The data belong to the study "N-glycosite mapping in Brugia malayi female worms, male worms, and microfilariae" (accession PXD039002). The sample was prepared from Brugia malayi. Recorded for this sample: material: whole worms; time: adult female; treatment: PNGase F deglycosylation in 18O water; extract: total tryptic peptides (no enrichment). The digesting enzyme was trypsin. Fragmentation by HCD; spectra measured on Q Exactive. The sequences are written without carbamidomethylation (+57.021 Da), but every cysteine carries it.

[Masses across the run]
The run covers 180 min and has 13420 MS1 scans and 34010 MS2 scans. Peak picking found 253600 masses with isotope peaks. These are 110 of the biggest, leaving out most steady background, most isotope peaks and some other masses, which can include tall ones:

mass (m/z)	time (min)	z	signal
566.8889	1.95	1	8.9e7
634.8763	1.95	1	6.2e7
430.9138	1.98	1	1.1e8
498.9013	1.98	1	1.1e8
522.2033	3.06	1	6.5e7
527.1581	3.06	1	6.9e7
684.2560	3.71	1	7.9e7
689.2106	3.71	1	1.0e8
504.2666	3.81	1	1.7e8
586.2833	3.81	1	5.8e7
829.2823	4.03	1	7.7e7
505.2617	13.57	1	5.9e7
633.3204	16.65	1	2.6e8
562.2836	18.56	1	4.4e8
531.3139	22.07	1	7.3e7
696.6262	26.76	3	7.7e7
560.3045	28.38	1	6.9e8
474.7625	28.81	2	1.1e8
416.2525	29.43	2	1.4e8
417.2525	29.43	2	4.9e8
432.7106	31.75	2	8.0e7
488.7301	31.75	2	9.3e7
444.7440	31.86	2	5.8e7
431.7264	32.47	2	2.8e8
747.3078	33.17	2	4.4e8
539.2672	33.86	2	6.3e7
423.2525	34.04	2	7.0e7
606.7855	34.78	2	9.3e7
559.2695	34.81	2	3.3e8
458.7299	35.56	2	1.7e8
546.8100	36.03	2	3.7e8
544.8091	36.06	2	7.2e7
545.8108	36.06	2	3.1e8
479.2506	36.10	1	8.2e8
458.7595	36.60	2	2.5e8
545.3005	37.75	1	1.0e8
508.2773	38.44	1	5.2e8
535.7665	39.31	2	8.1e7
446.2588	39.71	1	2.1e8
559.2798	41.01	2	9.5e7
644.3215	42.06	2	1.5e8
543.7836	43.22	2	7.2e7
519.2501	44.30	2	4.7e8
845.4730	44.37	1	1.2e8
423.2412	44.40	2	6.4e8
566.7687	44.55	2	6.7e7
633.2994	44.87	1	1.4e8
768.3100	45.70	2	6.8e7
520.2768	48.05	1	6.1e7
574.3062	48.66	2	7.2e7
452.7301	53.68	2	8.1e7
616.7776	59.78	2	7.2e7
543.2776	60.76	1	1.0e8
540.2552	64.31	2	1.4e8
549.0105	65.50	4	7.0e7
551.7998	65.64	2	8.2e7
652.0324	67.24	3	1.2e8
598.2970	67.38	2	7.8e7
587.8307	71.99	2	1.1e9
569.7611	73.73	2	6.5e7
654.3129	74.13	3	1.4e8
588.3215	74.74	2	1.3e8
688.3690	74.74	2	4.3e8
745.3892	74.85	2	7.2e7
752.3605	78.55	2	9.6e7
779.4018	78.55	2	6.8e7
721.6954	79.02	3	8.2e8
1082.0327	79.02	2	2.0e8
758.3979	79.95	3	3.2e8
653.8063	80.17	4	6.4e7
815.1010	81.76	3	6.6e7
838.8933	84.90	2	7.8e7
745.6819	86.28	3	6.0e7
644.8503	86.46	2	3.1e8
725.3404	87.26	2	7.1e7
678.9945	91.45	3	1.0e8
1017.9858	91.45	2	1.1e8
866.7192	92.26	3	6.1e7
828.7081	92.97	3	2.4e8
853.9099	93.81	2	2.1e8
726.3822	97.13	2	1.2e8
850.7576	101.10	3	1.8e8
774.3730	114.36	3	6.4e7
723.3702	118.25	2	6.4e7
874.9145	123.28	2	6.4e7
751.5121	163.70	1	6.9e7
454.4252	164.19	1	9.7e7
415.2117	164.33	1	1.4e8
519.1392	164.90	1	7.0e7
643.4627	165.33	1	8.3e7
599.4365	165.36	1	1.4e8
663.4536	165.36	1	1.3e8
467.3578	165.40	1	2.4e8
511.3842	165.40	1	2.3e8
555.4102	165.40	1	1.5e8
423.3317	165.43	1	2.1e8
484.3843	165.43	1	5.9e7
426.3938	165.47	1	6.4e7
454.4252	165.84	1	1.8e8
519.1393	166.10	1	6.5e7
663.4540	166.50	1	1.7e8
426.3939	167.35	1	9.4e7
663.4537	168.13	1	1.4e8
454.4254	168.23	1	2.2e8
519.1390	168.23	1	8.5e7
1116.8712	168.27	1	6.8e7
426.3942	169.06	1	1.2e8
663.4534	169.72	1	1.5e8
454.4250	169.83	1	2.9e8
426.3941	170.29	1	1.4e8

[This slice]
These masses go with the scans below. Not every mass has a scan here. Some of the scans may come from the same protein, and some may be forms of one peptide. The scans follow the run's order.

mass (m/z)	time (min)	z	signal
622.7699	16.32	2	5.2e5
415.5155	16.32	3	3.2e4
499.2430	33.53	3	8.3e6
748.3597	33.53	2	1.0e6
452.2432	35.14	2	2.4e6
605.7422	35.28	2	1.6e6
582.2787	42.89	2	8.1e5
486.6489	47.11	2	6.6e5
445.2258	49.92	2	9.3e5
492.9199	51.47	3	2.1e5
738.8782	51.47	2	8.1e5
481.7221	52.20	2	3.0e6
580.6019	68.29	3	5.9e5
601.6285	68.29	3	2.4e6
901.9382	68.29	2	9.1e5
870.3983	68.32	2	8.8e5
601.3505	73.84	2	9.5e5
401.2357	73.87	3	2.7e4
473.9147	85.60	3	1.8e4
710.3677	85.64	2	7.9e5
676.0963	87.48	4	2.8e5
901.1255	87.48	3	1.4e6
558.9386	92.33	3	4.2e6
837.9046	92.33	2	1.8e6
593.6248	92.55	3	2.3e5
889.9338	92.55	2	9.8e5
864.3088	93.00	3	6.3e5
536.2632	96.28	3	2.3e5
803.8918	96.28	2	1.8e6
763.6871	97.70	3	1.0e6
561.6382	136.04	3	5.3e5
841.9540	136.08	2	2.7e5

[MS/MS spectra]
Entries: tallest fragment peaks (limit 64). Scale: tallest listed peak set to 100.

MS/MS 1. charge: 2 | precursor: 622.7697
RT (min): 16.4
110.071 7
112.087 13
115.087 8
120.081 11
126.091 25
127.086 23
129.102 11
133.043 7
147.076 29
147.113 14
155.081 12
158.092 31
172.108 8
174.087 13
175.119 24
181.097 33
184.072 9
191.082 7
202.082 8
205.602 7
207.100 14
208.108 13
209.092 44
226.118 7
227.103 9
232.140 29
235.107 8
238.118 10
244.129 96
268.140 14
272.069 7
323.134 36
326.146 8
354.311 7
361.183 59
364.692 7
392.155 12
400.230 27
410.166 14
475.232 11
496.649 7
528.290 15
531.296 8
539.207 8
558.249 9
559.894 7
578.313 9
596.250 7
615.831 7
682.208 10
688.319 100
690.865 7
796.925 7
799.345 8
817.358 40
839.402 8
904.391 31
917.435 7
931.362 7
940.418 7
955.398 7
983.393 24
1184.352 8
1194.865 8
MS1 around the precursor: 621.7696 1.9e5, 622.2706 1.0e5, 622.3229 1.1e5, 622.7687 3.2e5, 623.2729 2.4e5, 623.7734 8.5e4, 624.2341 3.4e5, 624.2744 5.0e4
Likeliest peptide: EPNSECQRPQ
Match confidence: high
Source protein: Bm2821 (Bm2821, A0A0H5S484)
Peak labels:
* 147.076 = y(1)
* 244.129 = y(2)
* 400.230 = y(3)
* 528.290 = y(4)
* 688.319 = y(5)
* 817.358 = y(6)
* 904.391 = y(7)
* 558.249 = y(9)²⁺
* 227.103 = b(2)
* 226.118 = y(2)-H2O
* 799.345 = y(6)-H2O
* 209.092 = b(2)-H2O
* 323.134 = b(3)-H2O
* 410.166 = b(4)-H2O
* 539.207 = b(5)-H2O
* 983.393 = b(8)-H2O
* 174.087 = internal NS-CO
* 184.072 = internal NS-H2O
* 202.082 = internal NS
* 112.087 = imm R-NH3
* 133.043 = imm C(cam)

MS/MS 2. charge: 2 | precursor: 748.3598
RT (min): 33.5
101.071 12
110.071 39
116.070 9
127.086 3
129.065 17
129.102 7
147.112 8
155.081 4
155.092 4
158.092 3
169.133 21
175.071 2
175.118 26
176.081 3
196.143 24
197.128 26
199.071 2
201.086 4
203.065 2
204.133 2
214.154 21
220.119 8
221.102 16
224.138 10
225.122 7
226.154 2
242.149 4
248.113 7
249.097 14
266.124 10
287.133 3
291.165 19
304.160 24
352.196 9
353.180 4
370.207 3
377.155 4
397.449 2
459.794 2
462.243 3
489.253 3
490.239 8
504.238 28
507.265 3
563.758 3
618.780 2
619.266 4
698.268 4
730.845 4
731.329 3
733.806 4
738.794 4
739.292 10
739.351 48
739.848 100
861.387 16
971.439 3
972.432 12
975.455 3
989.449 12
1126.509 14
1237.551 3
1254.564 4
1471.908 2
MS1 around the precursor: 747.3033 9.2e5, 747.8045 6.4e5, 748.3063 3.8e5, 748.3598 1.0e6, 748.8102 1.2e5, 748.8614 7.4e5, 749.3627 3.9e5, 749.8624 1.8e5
Likeliest peptide: QIQHQLEDAEER
Match confidence: high
Source protein: Myosin heavy chain B (MHC B), putative (Bm3307, A0A4E9FJB5)
Peak labels:
* 175.118 = y(1)
* 304.160 = y(2)
* 504.238 = y(4)
* 619.266 = y(5)
* 861.387 = y(7)
* 989.449 = y(8)
* 1126.509 = y(9)
* 563.758 = y(9)²⁺
* 1254.564 = y(10)
* 242.149 = b(2)
* 370.207 = b(3)
* 507.265 = b(4)
* 158.092 = y(1)-NH3
* 287.133 = y(2)-NH3
* 971.439 = y(8)-H2O
* 618.780 = y(10)-H2O²⁺
* 224.138 = b(2)-H2O
* 225.122 = b(2)-NH3
* 352.196 = b(3)-H2O
* 353.180 = b(3)-NH3
* 489.253 = b(4)-H2O
* 490.239 = b(4)-NH3
* 975.455 = b(8)-NH3
* 101.071 = a(1)
* 214.154 = a(2)
* 739.351 = precursor-H2O²⁺
* 739.848 = precursor-NH3²⁺
* 201.086 = internal AE
* 266.124 = internal QH
* 110.071 = imm H

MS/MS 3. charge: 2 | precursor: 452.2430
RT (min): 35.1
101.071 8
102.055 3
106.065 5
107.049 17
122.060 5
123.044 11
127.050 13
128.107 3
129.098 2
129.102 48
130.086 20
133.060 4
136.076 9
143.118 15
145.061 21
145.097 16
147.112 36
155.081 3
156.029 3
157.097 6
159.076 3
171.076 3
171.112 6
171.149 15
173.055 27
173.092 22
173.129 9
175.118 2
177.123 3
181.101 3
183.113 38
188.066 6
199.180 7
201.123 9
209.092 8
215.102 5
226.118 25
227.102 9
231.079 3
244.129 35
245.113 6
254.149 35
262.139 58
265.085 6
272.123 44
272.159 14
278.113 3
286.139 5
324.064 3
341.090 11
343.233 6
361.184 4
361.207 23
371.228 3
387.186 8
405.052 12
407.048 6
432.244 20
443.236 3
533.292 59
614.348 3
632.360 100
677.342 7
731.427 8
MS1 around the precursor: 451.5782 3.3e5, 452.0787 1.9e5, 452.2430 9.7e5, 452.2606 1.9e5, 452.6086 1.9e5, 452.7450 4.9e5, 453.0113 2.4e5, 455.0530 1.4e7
Likeliest peptide: DGVVTAVDK
Match confidence: high
Source protein: BMA-PAS-7 (Bma-pas-7, A0A0I9N568)
Peak labels:
* 147.112 = y(1)
* 262.139 = y(2)
* 361.207 = y(3)
* 432.244 = y(4)
* 533.292 = y(5)
* 632.360 = y(6)
* 731.427 = y(7)
* 173.055 = b(2)
* 272.123 = b(3)
* 129.102 = y(1)-H2O
* 130.086 = y(1)-NH3
* 245.113 = y(2)-NH3
* 614.348 = y(6)-H2O
* 145.061 = a(2)
* 244.129 = a(3)
* 443.236 = precursor-H2O²⁺
* 143.118 = internal AV-CO
* 145.097 = internal TA-CO
* 155.081 = internal TA-H2O
* 157.097 = internal GV
* 171.112 = internal AV
* 173.092 = internal TA
* 173.129 = internal VT-CO
* 183.113 = internal VT-H2O
* 201.123 = internal VT
* 215.102 = internal VD
* 254.149 = internal VTA-H2O
* 272.159 = internal VTA
* 286.139 = internal AVD
* 371.228 = internal VVTA
* 387.186 = internal TAVD

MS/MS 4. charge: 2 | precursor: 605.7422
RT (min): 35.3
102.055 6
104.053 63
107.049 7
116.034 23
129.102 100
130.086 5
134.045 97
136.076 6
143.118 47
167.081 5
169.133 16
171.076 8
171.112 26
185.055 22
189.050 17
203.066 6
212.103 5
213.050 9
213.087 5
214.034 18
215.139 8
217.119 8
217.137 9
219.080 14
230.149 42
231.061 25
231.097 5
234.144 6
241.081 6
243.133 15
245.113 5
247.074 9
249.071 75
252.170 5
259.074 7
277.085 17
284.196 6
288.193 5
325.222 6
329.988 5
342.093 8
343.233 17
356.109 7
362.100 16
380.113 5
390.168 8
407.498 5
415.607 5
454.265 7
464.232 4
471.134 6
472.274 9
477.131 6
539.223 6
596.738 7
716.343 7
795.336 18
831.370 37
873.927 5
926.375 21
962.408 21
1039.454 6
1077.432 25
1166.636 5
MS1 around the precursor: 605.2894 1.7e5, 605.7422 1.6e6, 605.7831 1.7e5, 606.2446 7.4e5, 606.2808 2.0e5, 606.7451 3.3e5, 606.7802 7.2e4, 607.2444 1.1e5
Likeliest peptide: TKLEEDDMDD
Match confidence: high
Source protein: BMA-PAS-7 (Bma-pas-7, A0A0I9N568)
Peak labels:
* 134.045 = y(1)
* 249.071 = y(2)
* 380.113 = y(3)
* 230.149 = b(2)
* 343.233 = b(3)
* 472.274 = b(4)
* 716.343 = b(6)
* 831.370 = b(7)
* 962.408 = b(8)
* 1077.432 = b(9)
* 539.223 = b(9)²⁺
* 116.034 = y(1)-H2O
* 231.061 = y(2)-H2O
* 362.100 = y(3)-H2O
* 477.131 = y(4)-H2O
* 325.222 = b(3)-H2O
* 454.265 = b(4)-H2O
* 596.738 = precursor-H2O²⁺
* 215.139 = internal LE-CO
* 219.080 = internal DM-CO
* 243.133 = internal LE
* 247.074 = internal DM
* 102.055 = imm E
* 104.053 = imm M

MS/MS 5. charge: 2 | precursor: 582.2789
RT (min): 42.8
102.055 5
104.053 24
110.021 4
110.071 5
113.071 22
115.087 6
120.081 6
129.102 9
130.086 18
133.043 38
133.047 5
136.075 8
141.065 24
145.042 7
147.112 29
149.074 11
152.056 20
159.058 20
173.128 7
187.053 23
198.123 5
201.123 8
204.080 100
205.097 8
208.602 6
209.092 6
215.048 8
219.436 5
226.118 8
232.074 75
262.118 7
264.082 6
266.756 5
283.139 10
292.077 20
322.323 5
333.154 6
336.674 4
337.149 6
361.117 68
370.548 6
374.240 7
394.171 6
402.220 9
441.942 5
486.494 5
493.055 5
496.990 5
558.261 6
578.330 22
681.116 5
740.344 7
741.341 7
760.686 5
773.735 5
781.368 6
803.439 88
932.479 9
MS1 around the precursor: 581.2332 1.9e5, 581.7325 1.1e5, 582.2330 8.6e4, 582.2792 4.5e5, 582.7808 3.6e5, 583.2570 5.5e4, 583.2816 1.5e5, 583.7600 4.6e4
Likeliest peptide: CAEPQGFGAVK
Match confidence: high
Source protein: Bm2821 (Bm2821, A0A0H5S484)
Peak labels:
* 147.112 = y(1)
* 374.240 = y(4)
* 578.330 = y(6)
* 803.439 = y(8)
* 402.220 = y(8)²⁺
* 932.479 = y(9)
* 232.074 = b(2)
* 361.117 = b(3)
* 129.102 = y(1)-H2O
* 130.086 = y(1)-NH3
* 133.043 = a(1)
* 204.080 = a(2)
* 198.123 = internal PQ-CO
* 205.097 = internal GF
* 226.118 = internal PQ
* 262.118 = internal GFG
* 283.139 = internal PQG
* 333.154 = internal QGF
* 102.055 = imm E
* 120.081 = imm F

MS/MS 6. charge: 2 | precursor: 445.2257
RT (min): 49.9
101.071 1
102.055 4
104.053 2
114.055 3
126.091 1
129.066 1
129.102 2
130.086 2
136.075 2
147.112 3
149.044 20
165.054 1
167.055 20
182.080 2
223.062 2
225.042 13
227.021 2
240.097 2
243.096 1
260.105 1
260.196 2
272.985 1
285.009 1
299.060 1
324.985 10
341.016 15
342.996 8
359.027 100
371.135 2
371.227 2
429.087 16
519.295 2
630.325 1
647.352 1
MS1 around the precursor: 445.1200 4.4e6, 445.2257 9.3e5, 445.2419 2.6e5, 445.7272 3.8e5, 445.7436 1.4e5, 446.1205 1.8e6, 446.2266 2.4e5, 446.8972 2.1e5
Likeliest peptide: (ac)-AEQMQLK
Match confidence: fairly high
Source protein: Small ribosomal subunit protein RACK1 (bma-rack-1, A0A0K0IYK9)
Peak labels:
* 147.112 = y(1)
* 260.196 = y(2)
* 519.295 = y(4)
* 647.352 = y(5)
* 114.055 = b(1)
* 243.096 = b(2)
* 129.102 = y(1)-H2O
* 130.086 = y(1)-NH3
* 371.227 = y(3)-NH3
* 630.325 = y(5)-NH3
* 101.071 = imm Q
* 102.055 = imm E
* 104.053 = imm M

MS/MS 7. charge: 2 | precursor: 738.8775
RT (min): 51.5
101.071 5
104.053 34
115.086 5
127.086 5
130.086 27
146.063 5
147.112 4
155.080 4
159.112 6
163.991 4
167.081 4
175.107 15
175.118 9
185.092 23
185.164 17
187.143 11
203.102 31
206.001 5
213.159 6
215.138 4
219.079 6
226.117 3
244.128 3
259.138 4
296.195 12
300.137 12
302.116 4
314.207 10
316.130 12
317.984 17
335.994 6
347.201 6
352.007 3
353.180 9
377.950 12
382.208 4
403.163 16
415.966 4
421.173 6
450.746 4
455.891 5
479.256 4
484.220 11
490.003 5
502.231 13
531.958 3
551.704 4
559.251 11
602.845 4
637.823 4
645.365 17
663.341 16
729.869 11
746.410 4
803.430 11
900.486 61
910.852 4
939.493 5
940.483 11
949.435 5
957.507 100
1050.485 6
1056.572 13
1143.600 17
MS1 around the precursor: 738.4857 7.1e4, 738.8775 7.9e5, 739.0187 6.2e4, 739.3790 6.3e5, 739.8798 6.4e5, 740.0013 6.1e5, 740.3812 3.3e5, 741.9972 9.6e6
Likeliest peptide: TTMSVGPGTGLQATR
Match confidence: high
Source protein: Myosin heavy chain B (MHC B), putative (Bm3307, A0A4E9FJB5)
Peak labels:
* 175.118 = y(1)
* 347.201 = y(3)
* 645.365 = y(6)
* 746.410 = y(7)
* 803.430 = y(8)
* 900.486 = y(9)
* 450.746 = y(9)²⁺
* 957.507 = y(10)
* 479.256 = y(10)²⁺
* 1056.572 = y(11)
* 1143.600 = y(12)
* 637.823 = y(13)²⁺
* 203.102 = b(2)
* 421.173 = b(4)
* 259.138 = y(2)-NH3
* 939.493 = y(10)-H2O
* 940.483 = y(10)-NH3
* 185.092 = b(2)-H2O
* 316.130 = b(3)-H2O
* 403.163 = b(4)-H2O
* 502.231 = b(5)-H2O
* 559.251 = b(6)-H2O
* 175.107 = a(2)
* 729.869 = precursor-H2O²⁺
* 127.086 = internal GP-CO
* 155.080 = internal GP
* 219.079 = internal MS
* 226.117 = internal SVG-H2O
* 244.128 = internal SVG
* 101.071 = imm Q
* 104.053 = imm M

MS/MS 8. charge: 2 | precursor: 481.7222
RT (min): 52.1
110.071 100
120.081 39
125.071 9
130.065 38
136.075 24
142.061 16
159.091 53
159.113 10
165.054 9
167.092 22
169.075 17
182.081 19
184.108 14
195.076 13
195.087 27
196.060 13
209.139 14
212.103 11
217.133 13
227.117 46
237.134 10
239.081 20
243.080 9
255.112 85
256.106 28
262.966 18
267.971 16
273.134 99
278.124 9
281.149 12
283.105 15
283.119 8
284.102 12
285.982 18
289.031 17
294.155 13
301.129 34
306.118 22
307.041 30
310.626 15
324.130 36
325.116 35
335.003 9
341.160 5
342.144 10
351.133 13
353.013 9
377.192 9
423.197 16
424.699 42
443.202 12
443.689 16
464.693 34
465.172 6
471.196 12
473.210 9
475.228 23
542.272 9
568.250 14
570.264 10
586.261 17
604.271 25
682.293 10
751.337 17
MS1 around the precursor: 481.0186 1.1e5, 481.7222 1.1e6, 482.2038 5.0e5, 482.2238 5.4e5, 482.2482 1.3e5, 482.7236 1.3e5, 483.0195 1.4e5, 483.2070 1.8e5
Likeliest peptide: NPFEGHVY
Match confidence: high
Source protein: Bm2821 (Bm2821, A0A0H5S484)
Peak labels:
* 182.081 = y(1)
* 281.149 = y(2)
* 475.228 = y(4)
* 604.271 = y(5)
* 751.337 = y(6)
* 424.699 = y(7)²⁺
* 212.103 = b(2)
* 682.293 = b(6)
* 586.261 = y(5)-H2O
* 195.076 = b(2)-NH3
* 341.160 = b(3)-H2O
* 342.144 = b(3)-NH3
* 184.108 = a(2)
* 473.210 = precursor-NH3²⁺
* 294.155 = internal GHV
* 306.118 = internal EGH-H2O
* 324.130 = internal EGH
* 423.197 = internal EGHV
* 471.196 = internal FEGH
* 568.250 = internal PFEGH
* 110.071 = imm H
* 120.081 = imm F
* 136.075 = imm Y

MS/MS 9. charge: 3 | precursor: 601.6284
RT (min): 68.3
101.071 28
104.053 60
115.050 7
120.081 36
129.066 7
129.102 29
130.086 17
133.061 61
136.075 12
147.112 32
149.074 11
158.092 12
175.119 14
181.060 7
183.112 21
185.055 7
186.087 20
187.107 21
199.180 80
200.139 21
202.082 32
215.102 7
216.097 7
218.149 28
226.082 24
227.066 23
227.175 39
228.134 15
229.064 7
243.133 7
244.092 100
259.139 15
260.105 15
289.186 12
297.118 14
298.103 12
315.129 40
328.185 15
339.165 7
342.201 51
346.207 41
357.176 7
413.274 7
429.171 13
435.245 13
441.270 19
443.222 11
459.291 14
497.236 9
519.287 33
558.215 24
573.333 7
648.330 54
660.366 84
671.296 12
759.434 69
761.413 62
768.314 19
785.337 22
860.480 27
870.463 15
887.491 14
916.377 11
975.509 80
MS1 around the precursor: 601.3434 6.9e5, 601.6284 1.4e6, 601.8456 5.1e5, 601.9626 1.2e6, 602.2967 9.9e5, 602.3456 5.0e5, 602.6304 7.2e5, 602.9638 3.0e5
Likeliest peptide: DQANELNMQVSNLGAAK
Match confidence: high
Source protein: Myosin heavy chain B (MHC B), putative (Bm3307, A0A4E9FJB5)
Peak labels:
* 147.112 = y(1)
* 218.149 = y(2)
* 289.186 = y(3)
* 346.207 = y(4)
* 459.291 = y(5)
* 573.333 = y(6)
* 660.366 = y(7)
* 759.434 = y(8)
* 887.491 = y(9)
* 244.092 = b(2)
* 315.129 = b(3)
* 429.171 = b(4)
* 558.215 = b(5)
* 671.296 = b(6)
* 785.337 = b(7)
* 916.377 = b(8)
* 129.102 = y(1)-H2O
* 130.086 = y(1)-NH3
* 200.139 = y(2)-H2O
* 870.463 = y(9)-NH3
* 435.245 = y(9)-H2O²⁺
* 226.082 = b(2)-H2O
* 227.066 = b(2)-NH3
* 297.118 = b(3)-H2O
* 298.103 = b(3)-NH3
* 768.314 = b(7)-NH3
* 216.097 = a(2)
* 129.066 = internal GA
* 158.092 = internal AN-CO
* 186.087 = internal AN
* 187.107 = internal VS
* 202.082 = internal SN
* 228.134 = internal LN
* 243.133 = internal EL
* 260.105 = internal MQ
* 339.165 = internal NEL-H2O
* 357.176 = internal NEL
* 101.071 = imm Q
* 104.053 = imm M
Likely interfering peptide: ILDVIESGVTR, charge 2, m/z 601.34; its peaks: y(1) 175.119, b(2) 227.175, b(3) 342.201, b(4) 441.270, y(5) 519.287, y(6) 648.330, y(7) 761.413, y(8) 860.480, y(9) 975.509

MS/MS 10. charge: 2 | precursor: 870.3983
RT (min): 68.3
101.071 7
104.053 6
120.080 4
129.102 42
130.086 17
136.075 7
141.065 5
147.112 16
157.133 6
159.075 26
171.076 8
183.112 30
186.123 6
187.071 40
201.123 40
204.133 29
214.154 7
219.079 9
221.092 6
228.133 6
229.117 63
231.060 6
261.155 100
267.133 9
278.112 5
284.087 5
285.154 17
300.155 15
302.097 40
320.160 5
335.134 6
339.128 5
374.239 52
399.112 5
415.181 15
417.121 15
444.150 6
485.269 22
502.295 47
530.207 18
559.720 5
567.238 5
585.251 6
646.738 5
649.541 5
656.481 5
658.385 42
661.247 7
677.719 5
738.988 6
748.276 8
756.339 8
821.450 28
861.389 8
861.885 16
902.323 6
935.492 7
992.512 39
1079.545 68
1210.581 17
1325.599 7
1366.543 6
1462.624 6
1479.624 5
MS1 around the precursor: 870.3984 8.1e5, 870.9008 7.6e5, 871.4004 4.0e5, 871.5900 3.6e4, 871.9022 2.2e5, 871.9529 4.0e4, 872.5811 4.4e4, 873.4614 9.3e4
Likeliest peptide: LDADDMSGNYGVQLGGK
Match confidence: high
Source protein: Small ribosomal subunit protein RACK1 (bma-rack-1, A0A0K0IYK9)
Peak labels:
* 147.112 = y(1)
* 204.133 = y(2)
* 261.155 = y(3)
* 374.239 = y(4)
* 502.295 = y(5)
* 658.385 = y(7)
* 821.450 = y(8)
* 935.492 = y(9)
* 992.512 = y(10)
* 1079.545 = y(11)
* 1210.581 = y(12)
* 1325.599 = y(13)
* 756.339 = y(15)²⁺
* 229.117 = b(2)
* 300.155 = b(3)
* 415.181 = b(4)
* 530.207 = b(5)
* 661.247 = b(6)
* 748.276 = b(7)
* 1366.543 = b(13)
* 1479.624 = b(14)
* 129.102 = y(1)-H2O
* 130.086 = y(1)-NH3
* 186.123 = y(2)-H2O
* 485.269 = y(5)-NH3
* 902.323 = b(9)-NH3
* 201.123 = a(2)
* 861.389 = precursor-H2O²⁺
* 861.885 = precursor-NH3²⁺
* 159.075 = internal DA-CO
* 187.071 = internal DA
* 219.079 = internal MS
* 221.092 = internal YG
* 228.133 = internal VQ
* 231.060 = internal DD
* 278.112 = internal NY
* 285.154 = internal GVQ
* 302.097 = internal DAD
* 320.160 = internal YGV
* 335.134 = internal GNY
* 417.121 = internal DADD
* 101.071 = imm Q
* 104.053 = imm M
* 136.075 = imm Y

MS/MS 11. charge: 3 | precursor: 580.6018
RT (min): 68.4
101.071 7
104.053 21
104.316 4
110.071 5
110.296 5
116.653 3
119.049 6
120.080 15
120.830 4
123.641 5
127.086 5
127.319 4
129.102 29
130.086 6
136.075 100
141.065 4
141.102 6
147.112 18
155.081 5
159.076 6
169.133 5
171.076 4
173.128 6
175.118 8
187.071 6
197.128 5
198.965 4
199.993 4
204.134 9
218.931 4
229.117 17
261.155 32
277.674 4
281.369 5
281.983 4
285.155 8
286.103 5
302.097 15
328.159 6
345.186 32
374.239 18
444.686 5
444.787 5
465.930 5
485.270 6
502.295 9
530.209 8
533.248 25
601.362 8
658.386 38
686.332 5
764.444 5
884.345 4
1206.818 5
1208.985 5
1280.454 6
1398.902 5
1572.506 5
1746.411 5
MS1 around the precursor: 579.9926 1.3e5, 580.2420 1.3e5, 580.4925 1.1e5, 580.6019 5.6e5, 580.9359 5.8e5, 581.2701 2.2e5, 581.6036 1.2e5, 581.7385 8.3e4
Same neutral mass as scan 10, in a different charge state and at about the same time. Shared peaks include scan 10's b(2), b(5), y(1), y(2), y(3), y(4), y(5) and y(7).
Likeliest peptide: LDADDMSGNYGVQLGGK
Match confidence: high
Source protein: Small ribosomal subunit protein RACK1 (bma-rack-1, A0A0K0IYK9)
Peak labels:
* 147.112 = y(1)
* 204.134 = y(2)
* 261.155 = y(3)
* 374.239 = y(4)
* 502.295 = y(5)
* 601.362 = y(6)
* 658.386 = y(7)
* 229.117 = b(2)
* 530.209 = b(5)
* 129.102 = y(1)-H2O
* 130.086 = y(1)-NH3
* 485.270 = y(5)-NH3
* 159.076 = internal DA-CO
* 187.071 = internal DA
* 285.155 = internal GVQ
* 302.097 = internal DAD
* 101.071 = imm Q
* 104.053 = imm M
* 136.075 = imm Y

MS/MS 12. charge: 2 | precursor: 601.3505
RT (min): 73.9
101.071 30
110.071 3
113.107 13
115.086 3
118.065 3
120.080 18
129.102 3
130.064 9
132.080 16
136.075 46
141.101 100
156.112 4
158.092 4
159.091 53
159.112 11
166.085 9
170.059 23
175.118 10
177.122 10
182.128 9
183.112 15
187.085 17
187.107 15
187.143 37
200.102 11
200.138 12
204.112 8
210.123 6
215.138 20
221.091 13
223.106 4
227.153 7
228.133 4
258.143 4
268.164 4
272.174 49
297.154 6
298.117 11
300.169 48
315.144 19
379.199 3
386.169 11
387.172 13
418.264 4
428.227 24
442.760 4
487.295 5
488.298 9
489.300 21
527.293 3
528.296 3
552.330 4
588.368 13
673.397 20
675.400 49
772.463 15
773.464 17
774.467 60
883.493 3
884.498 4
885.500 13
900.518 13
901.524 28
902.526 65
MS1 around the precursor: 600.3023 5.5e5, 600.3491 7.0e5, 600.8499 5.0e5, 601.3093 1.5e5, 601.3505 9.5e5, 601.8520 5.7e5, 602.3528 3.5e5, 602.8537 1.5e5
Likeliest peptide: IWQVSVAQIR isolated at M+2
Match confidence: high
Source protein: Small ribosomal subunit protein RACK1 (bma-rack-1, A0A0K0IYK9)
Peak labels:
* 175.118 = y(1)
* 487.295 = y(4)
* 673.397 = y(6)
* 772.463 = y(7)
* 900.518 = y(8)
* 300.169 = b(2)
* 428.227 = b(3)
* 527.293 = b(4)
* 158.092 = y(1)-NH3
* 883.493 = y(8)-NH3
* 272.174 = a(2)
* 258.143 = internal SVA
* 101.071 = imm Q
* 159.091 = imm W
* 528.296 = b(4) iso1
* 773.464 = y(7) iso1
* 774.467 = y(7) iso2
* 884.498 = y(8)-NH3 iso1
* 885.500 = y(8)-NH3 iso2
* 901.524 = y(8) iso1
* 902.526 = y(8) iso2

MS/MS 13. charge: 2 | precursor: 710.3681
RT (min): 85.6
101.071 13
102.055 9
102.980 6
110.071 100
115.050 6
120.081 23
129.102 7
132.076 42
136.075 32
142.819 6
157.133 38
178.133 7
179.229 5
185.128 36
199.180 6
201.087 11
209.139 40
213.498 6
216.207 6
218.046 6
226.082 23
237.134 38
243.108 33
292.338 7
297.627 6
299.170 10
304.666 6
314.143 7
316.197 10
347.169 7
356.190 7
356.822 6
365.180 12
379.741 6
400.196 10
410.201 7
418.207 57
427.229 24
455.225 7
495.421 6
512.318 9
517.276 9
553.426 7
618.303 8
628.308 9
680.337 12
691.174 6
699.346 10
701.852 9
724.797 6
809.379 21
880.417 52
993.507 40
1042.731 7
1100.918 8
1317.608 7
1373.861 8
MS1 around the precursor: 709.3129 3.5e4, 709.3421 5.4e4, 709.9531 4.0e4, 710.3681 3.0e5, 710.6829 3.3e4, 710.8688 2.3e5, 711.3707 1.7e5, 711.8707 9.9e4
Likeliest peptide: LANQLAEYVHVY
Match confidence: high
Source protein: BMA-PAS-7 (Bma-pas-7, A0A0I9N568)
Peak labels:
* 418.207 = y(3)
* 517.276 = y(4)
* 680.337 = y(5)
* 809.379 = y(6)
* 880.417 = y(7)
* 993.507 = y(8)
* 618.303 = y(10)²⁺
* 185.128 = b(2)
* 299.170 = b(3)
* 427.229 = b(4)
* 400.196 = y(3)-H2O
* 410.201 = b(4)-NH3
* 157.133 = a(2)
* 701.852 = precursor-NH3²⁺
* 201.087 = internal AE
* 209.139 = internal VH-CO
* 237.134 = internal VH
* 243.108 = internal NQ
* 314.143 = internal ANQ
* 356.190 = internal NQL
* 101.071 = imm Q
* 102.055 = imm E
* 110.071 = imm H
* 136.075 = imm Y

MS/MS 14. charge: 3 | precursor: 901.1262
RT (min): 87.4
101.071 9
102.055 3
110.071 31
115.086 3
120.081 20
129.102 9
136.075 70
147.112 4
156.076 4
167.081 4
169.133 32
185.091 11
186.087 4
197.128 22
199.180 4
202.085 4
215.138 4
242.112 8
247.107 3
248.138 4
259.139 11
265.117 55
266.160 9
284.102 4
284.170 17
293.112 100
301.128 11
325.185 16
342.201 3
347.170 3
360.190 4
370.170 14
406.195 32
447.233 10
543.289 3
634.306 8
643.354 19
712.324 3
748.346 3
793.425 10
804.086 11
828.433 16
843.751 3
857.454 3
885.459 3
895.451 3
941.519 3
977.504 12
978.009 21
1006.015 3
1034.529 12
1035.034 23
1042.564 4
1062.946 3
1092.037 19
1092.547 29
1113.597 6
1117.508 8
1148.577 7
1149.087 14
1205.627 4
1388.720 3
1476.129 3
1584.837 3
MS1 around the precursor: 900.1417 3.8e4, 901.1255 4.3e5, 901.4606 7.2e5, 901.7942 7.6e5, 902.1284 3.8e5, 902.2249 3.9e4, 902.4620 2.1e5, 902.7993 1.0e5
Likeliest peptide: YEILDGGPSGQPVQFATIGQPVYHK
Match confidence: high
Source protein: Bm2821 (Bm2821, A0A0H5S484)
Peak labels:
* 147.112 = y(1)
* 284.170 = y(2)
* 447.233 = y(3)
* 643.354 = y(5)
* 828.433 = y(7)
* 941.519 = y(8)
* 1042.564 = y(9)
* 1113.597 = y(10)
* 1388.720 = y(12)
* 1584.837 = y(14)
* 885.459 = y(16)²⁺
* 977.504 = y(18)²⁺
* 1006.015 = y(19)²⁺
* 1034.529 = y(20)²⁺
* 1092.037 = y(21)²⁺
* 1148.577 = y(22)²⁺
* 293.112 = b(2)
* 406.195 = b(3)
* 634.306 = b(5)
* 748.346 = b(7)
* 1117.508 = b(11)
* 129.102 = y(1)-H2O
* 266.160 = y(2)-H2O
* 265.117 = a(2)
* 895.451 = precursor-NH3³⁺
* 167.081 = internal PS-H2O
* 169.133 = internal PV-CO
* 185.091 = internal PS
* 186.087 = internal GQ
* 197.128 = internal PV
* 215.138 = internal TI
* 242.112 = internal GPS
* 301.128 = internal YH
* 325.185 = internal QPV
* 342.201 = internal ILD
* 347.170 = internal QFA
* 360.190 = internal PVY
* 370.170 = internal PSGQ
* 543.289 = internal PVQFA
* 101.071 = imm Q
* 102.055 = imm E
* 110.071 = imm H
* 120.081 = imm F
* 136.075 = imm Y
* 978.009 = y(18)²⁺ iso1
* 1035.034 = y(20)²⁺ iso1
* 1092.547 = y(21)²⁺ iso1
* 1149.087 = y(22)²⁺ iso1

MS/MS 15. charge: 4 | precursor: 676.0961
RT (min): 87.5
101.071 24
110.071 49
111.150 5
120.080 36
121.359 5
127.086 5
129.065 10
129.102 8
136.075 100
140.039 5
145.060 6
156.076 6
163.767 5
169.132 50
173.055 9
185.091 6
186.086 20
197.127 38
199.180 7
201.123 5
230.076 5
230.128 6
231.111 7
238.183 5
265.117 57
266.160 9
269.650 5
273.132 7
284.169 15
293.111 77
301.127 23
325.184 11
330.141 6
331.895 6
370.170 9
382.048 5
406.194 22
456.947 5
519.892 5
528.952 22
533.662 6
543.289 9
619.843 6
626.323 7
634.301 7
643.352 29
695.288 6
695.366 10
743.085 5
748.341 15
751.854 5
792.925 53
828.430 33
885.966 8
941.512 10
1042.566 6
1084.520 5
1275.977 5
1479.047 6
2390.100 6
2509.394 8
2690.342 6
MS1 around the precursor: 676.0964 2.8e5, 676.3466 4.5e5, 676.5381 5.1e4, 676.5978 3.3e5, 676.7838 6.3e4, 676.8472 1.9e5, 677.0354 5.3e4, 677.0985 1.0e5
Same neutral mass as scan 14, in a different charge state and at about the same time. Recurring here: that scan's b(3), b(5), b(7), y(2), y(5), y(7), y(8) and y(9).
Likeliest peptide: YEILDGGPSGQPVQFATIGQPVYHK
Match confidence: fairly high
Source protein: Bm2821 (Bm2821, A0A0H5S484)
Peak labels:
* 284.169 = y(2)
* 643.352 = y(5)
* 828.430 = y(7)
* 941.512 = y(8)
* 1042.566 = y(9)
* 792.925 = y(14)²⁺
* 528.952 = y(14)³⁺
* 293.111 = b(2)
* 406.194 = b(3)
* 634.301 = b(5)
* 748.341 = b(7)
* 129.102 = y(1)-H2O
* 266.160 = y(2)-H2O
* 626.323 = y(5)-NH3
* 265.117 = a(2)
* 145.060 = internal SG
* 169.132 = internal PV-CO
* 173.055 = internal DG
* 185.091 = internal PS
* 186.086 = internal GQ
* 197.127 = internal PV
* 230.076 = internal DGG
* 273.132 = internal YH-CO
* 301.127 = internal YH
* 325.184 = internal QPV
* 370.170 = internal PSGQ
* 543.289 = internal PVQFA
* 101.071 = imm Q
* 110.071 = imm H
* 120.080 = imm F
* 136.075 = imm Y

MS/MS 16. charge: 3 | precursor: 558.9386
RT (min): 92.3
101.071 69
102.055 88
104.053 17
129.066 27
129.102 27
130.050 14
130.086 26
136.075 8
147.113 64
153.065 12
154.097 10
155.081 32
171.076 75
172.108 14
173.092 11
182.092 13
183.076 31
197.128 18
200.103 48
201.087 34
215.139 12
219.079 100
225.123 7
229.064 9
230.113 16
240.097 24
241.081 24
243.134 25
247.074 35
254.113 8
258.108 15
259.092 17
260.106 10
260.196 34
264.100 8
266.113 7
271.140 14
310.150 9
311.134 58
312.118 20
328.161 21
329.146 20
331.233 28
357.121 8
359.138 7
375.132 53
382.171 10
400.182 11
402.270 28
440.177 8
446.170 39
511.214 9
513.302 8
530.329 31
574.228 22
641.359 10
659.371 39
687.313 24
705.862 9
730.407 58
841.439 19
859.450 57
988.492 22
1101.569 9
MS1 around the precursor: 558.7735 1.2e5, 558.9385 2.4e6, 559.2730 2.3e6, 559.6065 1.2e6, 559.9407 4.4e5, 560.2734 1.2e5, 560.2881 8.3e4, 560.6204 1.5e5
Likeliest peptide: DMQAQLEEAEQAALK
Match confidence: high
Source protein: Myosin heavy chain B (MHC B), putative (Bm3307, A0A4E9FJB5)
Peak labels:
* 147.113 = y(1)
* 260.196 = y(2)
* 331.233 = y(3)
* 402.270 = y(4)
* 530.329 = y(5)
* 659.371 = y(6)
* 730.407 = y(7)
* 859.450 = y(8)
* 988.492 = y(9)
* 1101.569 = y(10)
* 247.074 = b(2)
* 375.132 = b(3)
* 446.170 = b(4)
* 574.228 = b(5)
* 687.313 = b(6)
* 129.102 = y(1)-H2O
* 130.086 = y(1)-NH3
* 513.302 = y(5)-NH3
* 641.359 = y(6)-H2O
* 841.439 = y(8)-H2O
* 705.862 = y(13)-H2O²⁺
* 229.064 = b(2)-H2O
* 357.121 = b(3)-H2O
* 219.079 = a(2)
* 172.108 = internal QA-CO
* 173.092 = internal EA-CO
* 183.076 = internal EA-H2O
* 200.103 = internal QA
* 201.087 = internal EA
* 215.139 = internal LE-CO
* 225.123 = internal LE-H2O
* 230.113 = internal EQ-CO
* 240.097 = internal EQ-H2O
* 241.081 = internal EE-H2O
* 243.134 = internal LE
* 258.108 = internal EQ
* 259.092 = internal EE
* 260.106 = internal MQ
* 271.140 = internal QAA
* 311.134 = internal AEQ-H2O
* 328.161 = internal QAQ
* 329.146 = internal AEQ
* 400.182 = internal AEQA
* 101.071 = imm Q
* 102.055 = imm E
* 104.053 = imm M

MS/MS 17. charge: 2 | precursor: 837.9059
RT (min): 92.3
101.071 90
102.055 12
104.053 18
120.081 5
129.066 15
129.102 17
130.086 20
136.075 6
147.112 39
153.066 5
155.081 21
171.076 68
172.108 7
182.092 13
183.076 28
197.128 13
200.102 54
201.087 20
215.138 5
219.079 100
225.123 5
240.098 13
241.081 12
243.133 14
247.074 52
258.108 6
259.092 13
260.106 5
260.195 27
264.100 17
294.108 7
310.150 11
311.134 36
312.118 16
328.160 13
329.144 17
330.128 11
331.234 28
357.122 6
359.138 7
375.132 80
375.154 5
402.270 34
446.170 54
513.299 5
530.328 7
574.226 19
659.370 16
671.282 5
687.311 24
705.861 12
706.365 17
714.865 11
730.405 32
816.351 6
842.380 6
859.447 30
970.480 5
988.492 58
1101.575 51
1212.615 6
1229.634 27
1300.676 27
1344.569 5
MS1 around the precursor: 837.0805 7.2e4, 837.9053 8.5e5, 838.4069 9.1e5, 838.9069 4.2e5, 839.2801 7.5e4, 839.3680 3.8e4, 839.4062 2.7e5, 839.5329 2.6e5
The same neutral mass as scan 16, in a different charge state and at about the same time. Shared peaks include that scan's y(3), y(4), y(5), y(6), y(7), y(8), y(9) and y(10).
Likeliest peptide: DMQAQLEEAEQAALK
Match confidence: high
Source protein: Myosin heavy chain B (MHC B), putative (Bm3307, A0A4E9FJB5)
Peak labels:
* 147.112 = y(1)
* 260.195 = y(2)
* 331.234 = y(3)
* 402.270 = y(4)
* 530.328 = y(5)
* 659.370 = y(6)
* 730.405 = y(7)
* 859.447 = y(8)
* 988.492 = y(9)
* 1101.575 = y(10)
* 1229.634 = y(11)
* 1300.676 = y(12)
* 714.865 = y(13)²⁺
* 247.074 = b(2)
* 375.132 = b(3)
* 446.170 = b(4)
* 574.226 = b(5)
* 687.311 = b(6)
* 816.351 = b(7)
* 1344.569 = b(12)
* 129.102 = y(1)-H2O
* 130.086 = y(1)-NH3
* 513.299 = y(5)-NH3
* 970.480 = y(9)-H2O
* 1212.615 = y(11)-NH3
* 705.861 = y(13)-H2O²⁺
* 357.122 = b(3)-H2O
* 219.079 = a(2)
* 172.108 = internal QA-CO
* 183.076 = internal EA-H2O
* 200.102 = internal QA
* 201.087 = internal EA
* 215.138 = internal LE-CO
* 225.123 = internal LE-H2O
* 240.098 = internal EQ-H2O
* 241.081 = internal EE-H2O
* 243.133 = internal LE
* 258.108 = internal EQ
* 259.092 = internal EE
* 260.106 = internal MQ
* 311.134 = internal AEQ-H2O
* 312.118 = internal EEA-H2O
* 328.160 = internal QAQ
* 329.144 = internal AEQ
* 330.128 = internal EEA
* 101.071 = imm Q
* 102.055 = imm E
* 104.053 = imm M
* 706.365 = y(13)-H2O²⁺ iso1

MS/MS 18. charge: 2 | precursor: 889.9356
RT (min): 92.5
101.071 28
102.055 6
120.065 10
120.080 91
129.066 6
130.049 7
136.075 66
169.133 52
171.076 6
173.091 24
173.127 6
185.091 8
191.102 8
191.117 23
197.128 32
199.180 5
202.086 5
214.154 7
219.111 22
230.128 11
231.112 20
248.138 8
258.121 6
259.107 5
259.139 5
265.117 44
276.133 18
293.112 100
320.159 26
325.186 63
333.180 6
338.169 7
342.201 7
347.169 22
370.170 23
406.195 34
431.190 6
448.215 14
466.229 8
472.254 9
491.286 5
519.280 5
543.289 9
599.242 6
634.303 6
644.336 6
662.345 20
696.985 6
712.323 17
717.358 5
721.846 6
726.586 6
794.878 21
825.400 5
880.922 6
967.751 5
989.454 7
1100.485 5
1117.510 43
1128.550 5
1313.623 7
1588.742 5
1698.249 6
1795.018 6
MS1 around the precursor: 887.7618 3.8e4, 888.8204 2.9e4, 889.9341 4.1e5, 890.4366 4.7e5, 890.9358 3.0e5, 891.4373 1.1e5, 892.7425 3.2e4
Relative to scan 15, this peptide measures about 922.50 Da lighter. Shared peaks include that scan's b(2), b(3) and b(5). Shifted by that mass: scan 15's y(9) to 120.065 (y(1) here).
Likeliest peptide: YEILDGGPSGQPVQFAT
Match confidence: high
Source protein: Bm2821 (Bm2821, A0A0H5S484)
Peak labels:
* 120.065 = y(1)
* 191.102 = y(2)
* 338.169 = y(3)
* 466.229 = y(4)
* 662.345 = y(6)
* 293.112 = b(2)
* 406.195 = b(3)
* 519.280 = b(4)
* 634.303 = b(5)
* 989.454 = b(10)
* 1117.510 = b(11)
* 1313.623 = b(13)
* 1588.742 = b(15)
* 102.055 = y(1)-H2O
* 173.091 = y(2)-H2O
* 320.159 = y(3)-H2O
* 448.215 = y(4)-H2O
* 644.336 = y(6)-H2O
* 1100.485 = b(11)-NH3
* 265.117 = a(2)
* 491.286 = a(4)
* 880.922 = precursor-H2O²⁺
* 169.133 = internal PV-CO
* 185.091 = internal PS
* 191.117 = internal FA-CO
* 197.128 = internal PV
* 219.111 = internal FA
* 248.138 = internal QF-CO
* 276.133 = internal QF
* 325.186 = internal QPV
* 342.201 = internal ILD
* 347.169 = internal QFA
* 370.170 = internal PSGQ
* 472.254 = internal PVQF
* 543.289 = internal PVQFA
* 101.071 = imm Q
* 120.080 = imm F
* 136.075 = imm Y

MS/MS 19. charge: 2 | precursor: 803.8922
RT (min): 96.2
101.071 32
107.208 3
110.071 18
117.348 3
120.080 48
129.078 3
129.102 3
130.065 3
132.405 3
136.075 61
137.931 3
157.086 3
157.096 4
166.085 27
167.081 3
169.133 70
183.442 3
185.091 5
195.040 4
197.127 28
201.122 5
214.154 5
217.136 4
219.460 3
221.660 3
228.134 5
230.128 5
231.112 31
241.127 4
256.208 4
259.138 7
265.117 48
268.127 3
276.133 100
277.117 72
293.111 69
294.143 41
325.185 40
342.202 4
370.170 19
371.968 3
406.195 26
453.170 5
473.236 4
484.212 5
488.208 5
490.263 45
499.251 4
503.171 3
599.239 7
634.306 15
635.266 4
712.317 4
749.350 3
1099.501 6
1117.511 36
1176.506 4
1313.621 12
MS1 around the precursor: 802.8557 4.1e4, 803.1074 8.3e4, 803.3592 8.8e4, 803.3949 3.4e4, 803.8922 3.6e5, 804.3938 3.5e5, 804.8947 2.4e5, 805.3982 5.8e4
Compared with scan 18, this peptide measures about 172.09 Da lighter. Shared peaks include scan 18's b(2), b(3), b(5), b(11) and b(13). Shifted by that mass: that scan's y(3) to 166.085 (y(1) here), y(4) to 294.143 (y(2) here), y(6) to 490.263 (y(4) here).
Likeliest peptide: YEILDGGPSGQPVQF
Match confidence: fairly high
Source protein: Bm2821 (Bm2821, A0A0H5S484)
Peak labels:
* 166.085 = y(1)
* 294.143 = y(2)
* 490.263 = y(4)
* 293.111 = b(2)
* 406.195 = b(3)
* 634.306 = b(5)
* 1117.511 = b(11)
* 1313.621 = b(13)
* 276.133 = y(2)-H2O
* 277.117 = y(2)-NH3
* 473.236 = y(4)-NH3
* 1099.501 = b(11)-H2O
* 265.117 = a(2)
* 157.096 = internal PS-CO
* 167.081 = internal PS-H2O
* 169.133 = internal PV-CO
* 185.091 = internal PS
* 197.127 = internal PV
* 228.134 = internal VQ
* 325.185 = internal QPV
* 342.202 = internal ILD
* 370.170 = internal PSGQ
* 101.071 = imm Q
* 120.080 = imm F
* 136.075 = imm Y

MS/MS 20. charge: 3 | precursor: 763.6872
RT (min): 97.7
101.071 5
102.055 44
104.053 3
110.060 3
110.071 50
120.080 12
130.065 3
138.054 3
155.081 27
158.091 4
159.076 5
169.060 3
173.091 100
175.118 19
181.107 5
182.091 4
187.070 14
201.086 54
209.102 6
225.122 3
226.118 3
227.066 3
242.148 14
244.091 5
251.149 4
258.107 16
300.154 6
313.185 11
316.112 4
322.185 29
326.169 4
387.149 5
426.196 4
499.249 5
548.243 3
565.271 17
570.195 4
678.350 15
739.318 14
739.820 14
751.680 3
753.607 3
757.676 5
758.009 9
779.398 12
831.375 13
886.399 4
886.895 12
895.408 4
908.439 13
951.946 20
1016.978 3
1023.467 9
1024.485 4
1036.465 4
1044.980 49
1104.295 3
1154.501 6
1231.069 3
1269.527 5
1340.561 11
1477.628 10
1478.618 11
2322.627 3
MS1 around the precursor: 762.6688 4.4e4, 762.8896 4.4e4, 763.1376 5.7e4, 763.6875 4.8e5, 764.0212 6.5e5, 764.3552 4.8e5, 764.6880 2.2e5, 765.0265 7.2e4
Likeliest peptide: AEGELQAIHADMDETLNEFR
Match confidence: high
Source protein: Myosin heavy chain B (MHC B), putative (Bm3307, A0A4E9FJB5)
Peak labels:
* 175.118 = y(1)
* 322.185 = y(2)
* 226.118 = y(3)²⁺
* 565.271 = y(4)
* 678.350 = y(5)
* 779.398 = y(6)
* 908.439 = y(7)
* 1023.467 = y(8)
* 1154.501 = y(9)
* 1269.527 = y(10)
* 1340.561 = y(11)
* 1477.628 = y(12)
* 739.318 = y(12)²⁺
* 831.375 = y(14)²⁺
* 895.408 = y(15)²⁺
* 951.946 = y(16)²⁺
* 1044.980 = y(18)²⁺
* 201.086 = b(2)
* 258.107 = b(3)
* 387.149 = b(4)
* 158.091 = y(1)-NH3
* 548.243 = y(4)-NH3
* 886.399 = y(15)-H2O²⁺
* 886.895 = y(15)-NH3²⁺
* 1036.465 = y(18)-NH3²⁺
* 173.091 = a(2)
* 757.676 = precursor-H2O³⁺
* 758.009 = precursor-NH3³⁺
* 159.076 = internal EG-CO
* 169.060 = internal EG-H2O
* 181.107 = internal HA-CO
* 187.070 = internal EG
* 209.102 = internal HA
* 242.148 = internal LQ
* 244.091 = internal NE
* 251.149 = internal IH
* 300.154 = internal GEL
* 313.185 = internal LQA
* 316.112 = internal EGE
* 101.071 = imm Q
* 102.055 = imm E
* 104.053 = imm M
* 110.071 = imm H
* 120.080 = imm F
* 739.820 = y(12)²⁺ iso1

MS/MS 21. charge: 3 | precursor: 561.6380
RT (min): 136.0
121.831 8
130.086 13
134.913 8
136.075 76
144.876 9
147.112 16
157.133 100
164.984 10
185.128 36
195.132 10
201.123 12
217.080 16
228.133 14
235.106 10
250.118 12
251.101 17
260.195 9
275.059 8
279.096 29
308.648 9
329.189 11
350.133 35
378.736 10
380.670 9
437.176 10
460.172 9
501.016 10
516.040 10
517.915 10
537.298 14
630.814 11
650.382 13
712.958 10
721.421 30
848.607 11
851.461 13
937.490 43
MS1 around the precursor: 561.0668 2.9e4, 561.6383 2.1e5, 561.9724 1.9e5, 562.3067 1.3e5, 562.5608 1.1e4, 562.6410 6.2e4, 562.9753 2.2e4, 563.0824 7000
Likeliest peptide: ALLDYAVSEALNYLK
Match confidence: high
Source protein: BMA-PAS-7 (Bma-pas-7, A0A0I9N568)
Peak labels:
* 147.112 = y(1)
* 260.195 = y(2)
* 537.298 = y(4)
* 650.382 = y(5)
* 721.421 = y(6)
* 937.490 = y(8)
* 185.128 = b(2)
* 130.086 = y(1)-NH3
* 157.133 = a(2)
* 217.080 = internal SE
* 228.133 = internal LN
* 235.106 = internal YA
* 251.101 = internal DY-CO
* 279.096 = internal DY
* 350.133 = internal DYA
* 136.075 = imm Y

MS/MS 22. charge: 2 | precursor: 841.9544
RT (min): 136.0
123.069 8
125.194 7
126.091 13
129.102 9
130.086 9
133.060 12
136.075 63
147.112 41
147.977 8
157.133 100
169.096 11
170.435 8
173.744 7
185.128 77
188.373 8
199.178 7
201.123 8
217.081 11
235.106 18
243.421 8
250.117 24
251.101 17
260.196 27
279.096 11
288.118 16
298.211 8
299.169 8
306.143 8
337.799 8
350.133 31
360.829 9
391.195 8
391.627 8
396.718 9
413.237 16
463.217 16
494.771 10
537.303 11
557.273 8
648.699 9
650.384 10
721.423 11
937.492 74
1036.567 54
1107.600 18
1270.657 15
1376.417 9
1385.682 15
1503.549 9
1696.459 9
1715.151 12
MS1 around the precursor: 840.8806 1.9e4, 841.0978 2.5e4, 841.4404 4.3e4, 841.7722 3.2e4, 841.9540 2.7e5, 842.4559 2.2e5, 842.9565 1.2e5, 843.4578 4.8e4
Same neutral mass as scan 21, at another charge and at about the same time. Recurring here: that scan's b(2), y(1), y(2), y(4), y(5), y(6) and y(8).
Likeliest peptide: ALLDYAVSEALNYLK
Match confidence: high
Source protein: BMA-PAS-7 (Bma-pas-7, A0A0I9N568)
Peak labels:
* 147.112 = y(1)
* 260.196 = y(2)
* 537.303 = y(4)
* 650.384 = y(5)
* 721.423 = y(6)
* 937.492 = y(8)
* 1036.567 = y(9)
* 1107.600 = y(10)
* 1270.657 = y(11)
* 1385.682 = y(12)
* 185.128 = b(2)
* 298.211 = b(3)
* 413.237 = b(4)
* 129.102 = y(1)-H2O
* 130.086 = y(1)-NH3
* 157.133 = a(2)
* 217.081 = internal SE
* 235.106 = internal YA
* 251.101 = internal DY-CO
* 279.096 = internal DY
* 288.118 = internal SEA
* 299.169 = internal ALN
* 350.133 = internal DYA
* 391.195 = internal LNY
* 463.217 = internal LDYA
* 136.075 = imm Y

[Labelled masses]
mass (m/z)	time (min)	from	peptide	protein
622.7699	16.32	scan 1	EPNSECQRPQ	Bm2821 (A0A0H5S484)
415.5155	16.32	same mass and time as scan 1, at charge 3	EPNSECQRPQ	Bm2821 (A0A0H5S484)
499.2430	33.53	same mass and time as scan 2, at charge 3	QIQHQLEDAEER	Myosin heavy chain B (MHC B), putative (A0A4E9FJB5)
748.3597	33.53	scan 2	QIQHQLEDAEER	Myosin heavy chain B (MHC B), putative (A0A4E9FJB5)
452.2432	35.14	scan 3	DGVVTAVDK	Bma-pas-7
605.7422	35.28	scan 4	TKLEEDDMDD	Bma-pas-7
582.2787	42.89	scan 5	CAEPQGFGAVK	Bm2821 (A0A0H5S484)
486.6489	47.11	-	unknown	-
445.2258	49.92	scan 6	(ac)-AEQMQLK	bma-rack-1
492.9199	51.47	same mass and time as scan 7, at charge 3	TTMSVGPGTGLQATR	Myosin heavy chain B (MHC B), putative (A0A4E9FJB5)
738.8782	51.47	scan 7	TTMSVGPGTGLQATR	Myosin heavy chain B (MHC B), putative (A0A4E9FJB5)
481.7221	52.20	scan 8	NPFEGHVY	Bm2821 (A0A0H5S484)
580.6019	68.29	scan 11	LDADDMSGNYGVQLGGK	bma-rack-1
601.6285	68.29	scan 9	DQANELNMQVSNLGAAK	Myosin heavy chain B (MHC B), putative (A0A4E9FJB5)
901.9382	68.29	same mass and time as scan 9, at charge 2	DQANELNMQVSNLGAAK	Myosin heavy chain B (MHC B), putative (A0A4E9FJB5)
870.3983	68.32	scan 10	LDADDMSGNYGVQLGGK	bma-rack-1
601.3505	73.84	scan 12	IWQVSVAQIR isolated at M+2	bma-rack-1
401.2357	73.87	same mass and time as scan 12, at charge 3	IWQVSVAQIR isolated at M+2	bma-rack-1
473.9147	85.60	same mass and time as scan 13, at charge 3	LANQLAEYVHVY	Bma-pas-7
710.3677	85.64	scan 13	LANQLAEYVHVY	Bma-pas-7
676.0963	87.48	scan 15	YEILDGGPSGQPVQFATIGQPVYHK	Bm2821 (A0A0H5S484)
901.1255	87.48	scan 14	YEILDGGPSGQPVQFATIGQPVYHK	Bm2821 (A0A0H5S484)
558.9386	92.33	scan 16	DMQAQLEEAEQAALK	Myosin heavy chain B (MHC B), putative (A0A4E9FJB5)
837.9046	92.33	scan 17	DMQAQLEEAEQAALK	Myosin heavy chain B (MHC B), putative (A0A4E9FJB5)
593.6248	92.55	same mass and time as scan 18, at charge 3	YEILDGGPSGQPVQFAT	Bm2821 (A0A0H5S484)
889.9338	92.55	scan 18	YEILDGGPSGQPVQFAT	Bm2821 (A0A0H5S484)
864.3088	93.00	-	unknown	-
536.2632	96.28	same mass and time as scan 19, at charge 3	YEILDGGPSGQPVQF	Bm2821 (A0A0H5S484)
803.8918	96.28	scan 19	YEILDGGPSGQPVQF	Bm2821 (A0A0H5S484)
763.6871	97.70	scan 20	AEGELQAIHADMDETLNEFR	Myosin heavy chain B (MHC B), putative (A0A4E9FJB5)
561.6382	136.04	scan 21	ALLDYAVSEALNYLK	Bma-pas-7
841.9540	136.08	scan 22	ALLDYAVSEALNYLK	Bma-pas-7

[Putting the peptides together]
- Scans 1, 5, 8, 14, 15, 18 and 19: 6 peptides of Bm2821 (Bm2821, A0A0H5S484). These scans cover residues 45-52, 154-178 and 259-279 of its 391 residues.
- Scans 2, 7, 9, 16, 17 and 20: 5 peptides of Myosin heavy chain B (MHC B), putative (Bm3307, A0A4E9FJB5). These scans cover residues 1725-1741, 1744-1763, 1806-1820, 1912-1923 and 1940-1954 of its 1970 residues.
- Scans 3, 4, 13, 21 and 22: 4 peptides of BMA-PAS-7 (Bma-pas-7, A0A0I9N568). These scans cover residues 44-52, 87-101, 112-123 and 241-250 of its 250 residues.
- Scans 6, 10, 11 and 12: 3 peptides of Small ribosomal subunit protein RACK1 (bma-rack-1, A0A0K0IYK9). These scans cover residues 2-8, 45-61 and 315-324 of its 325 residues.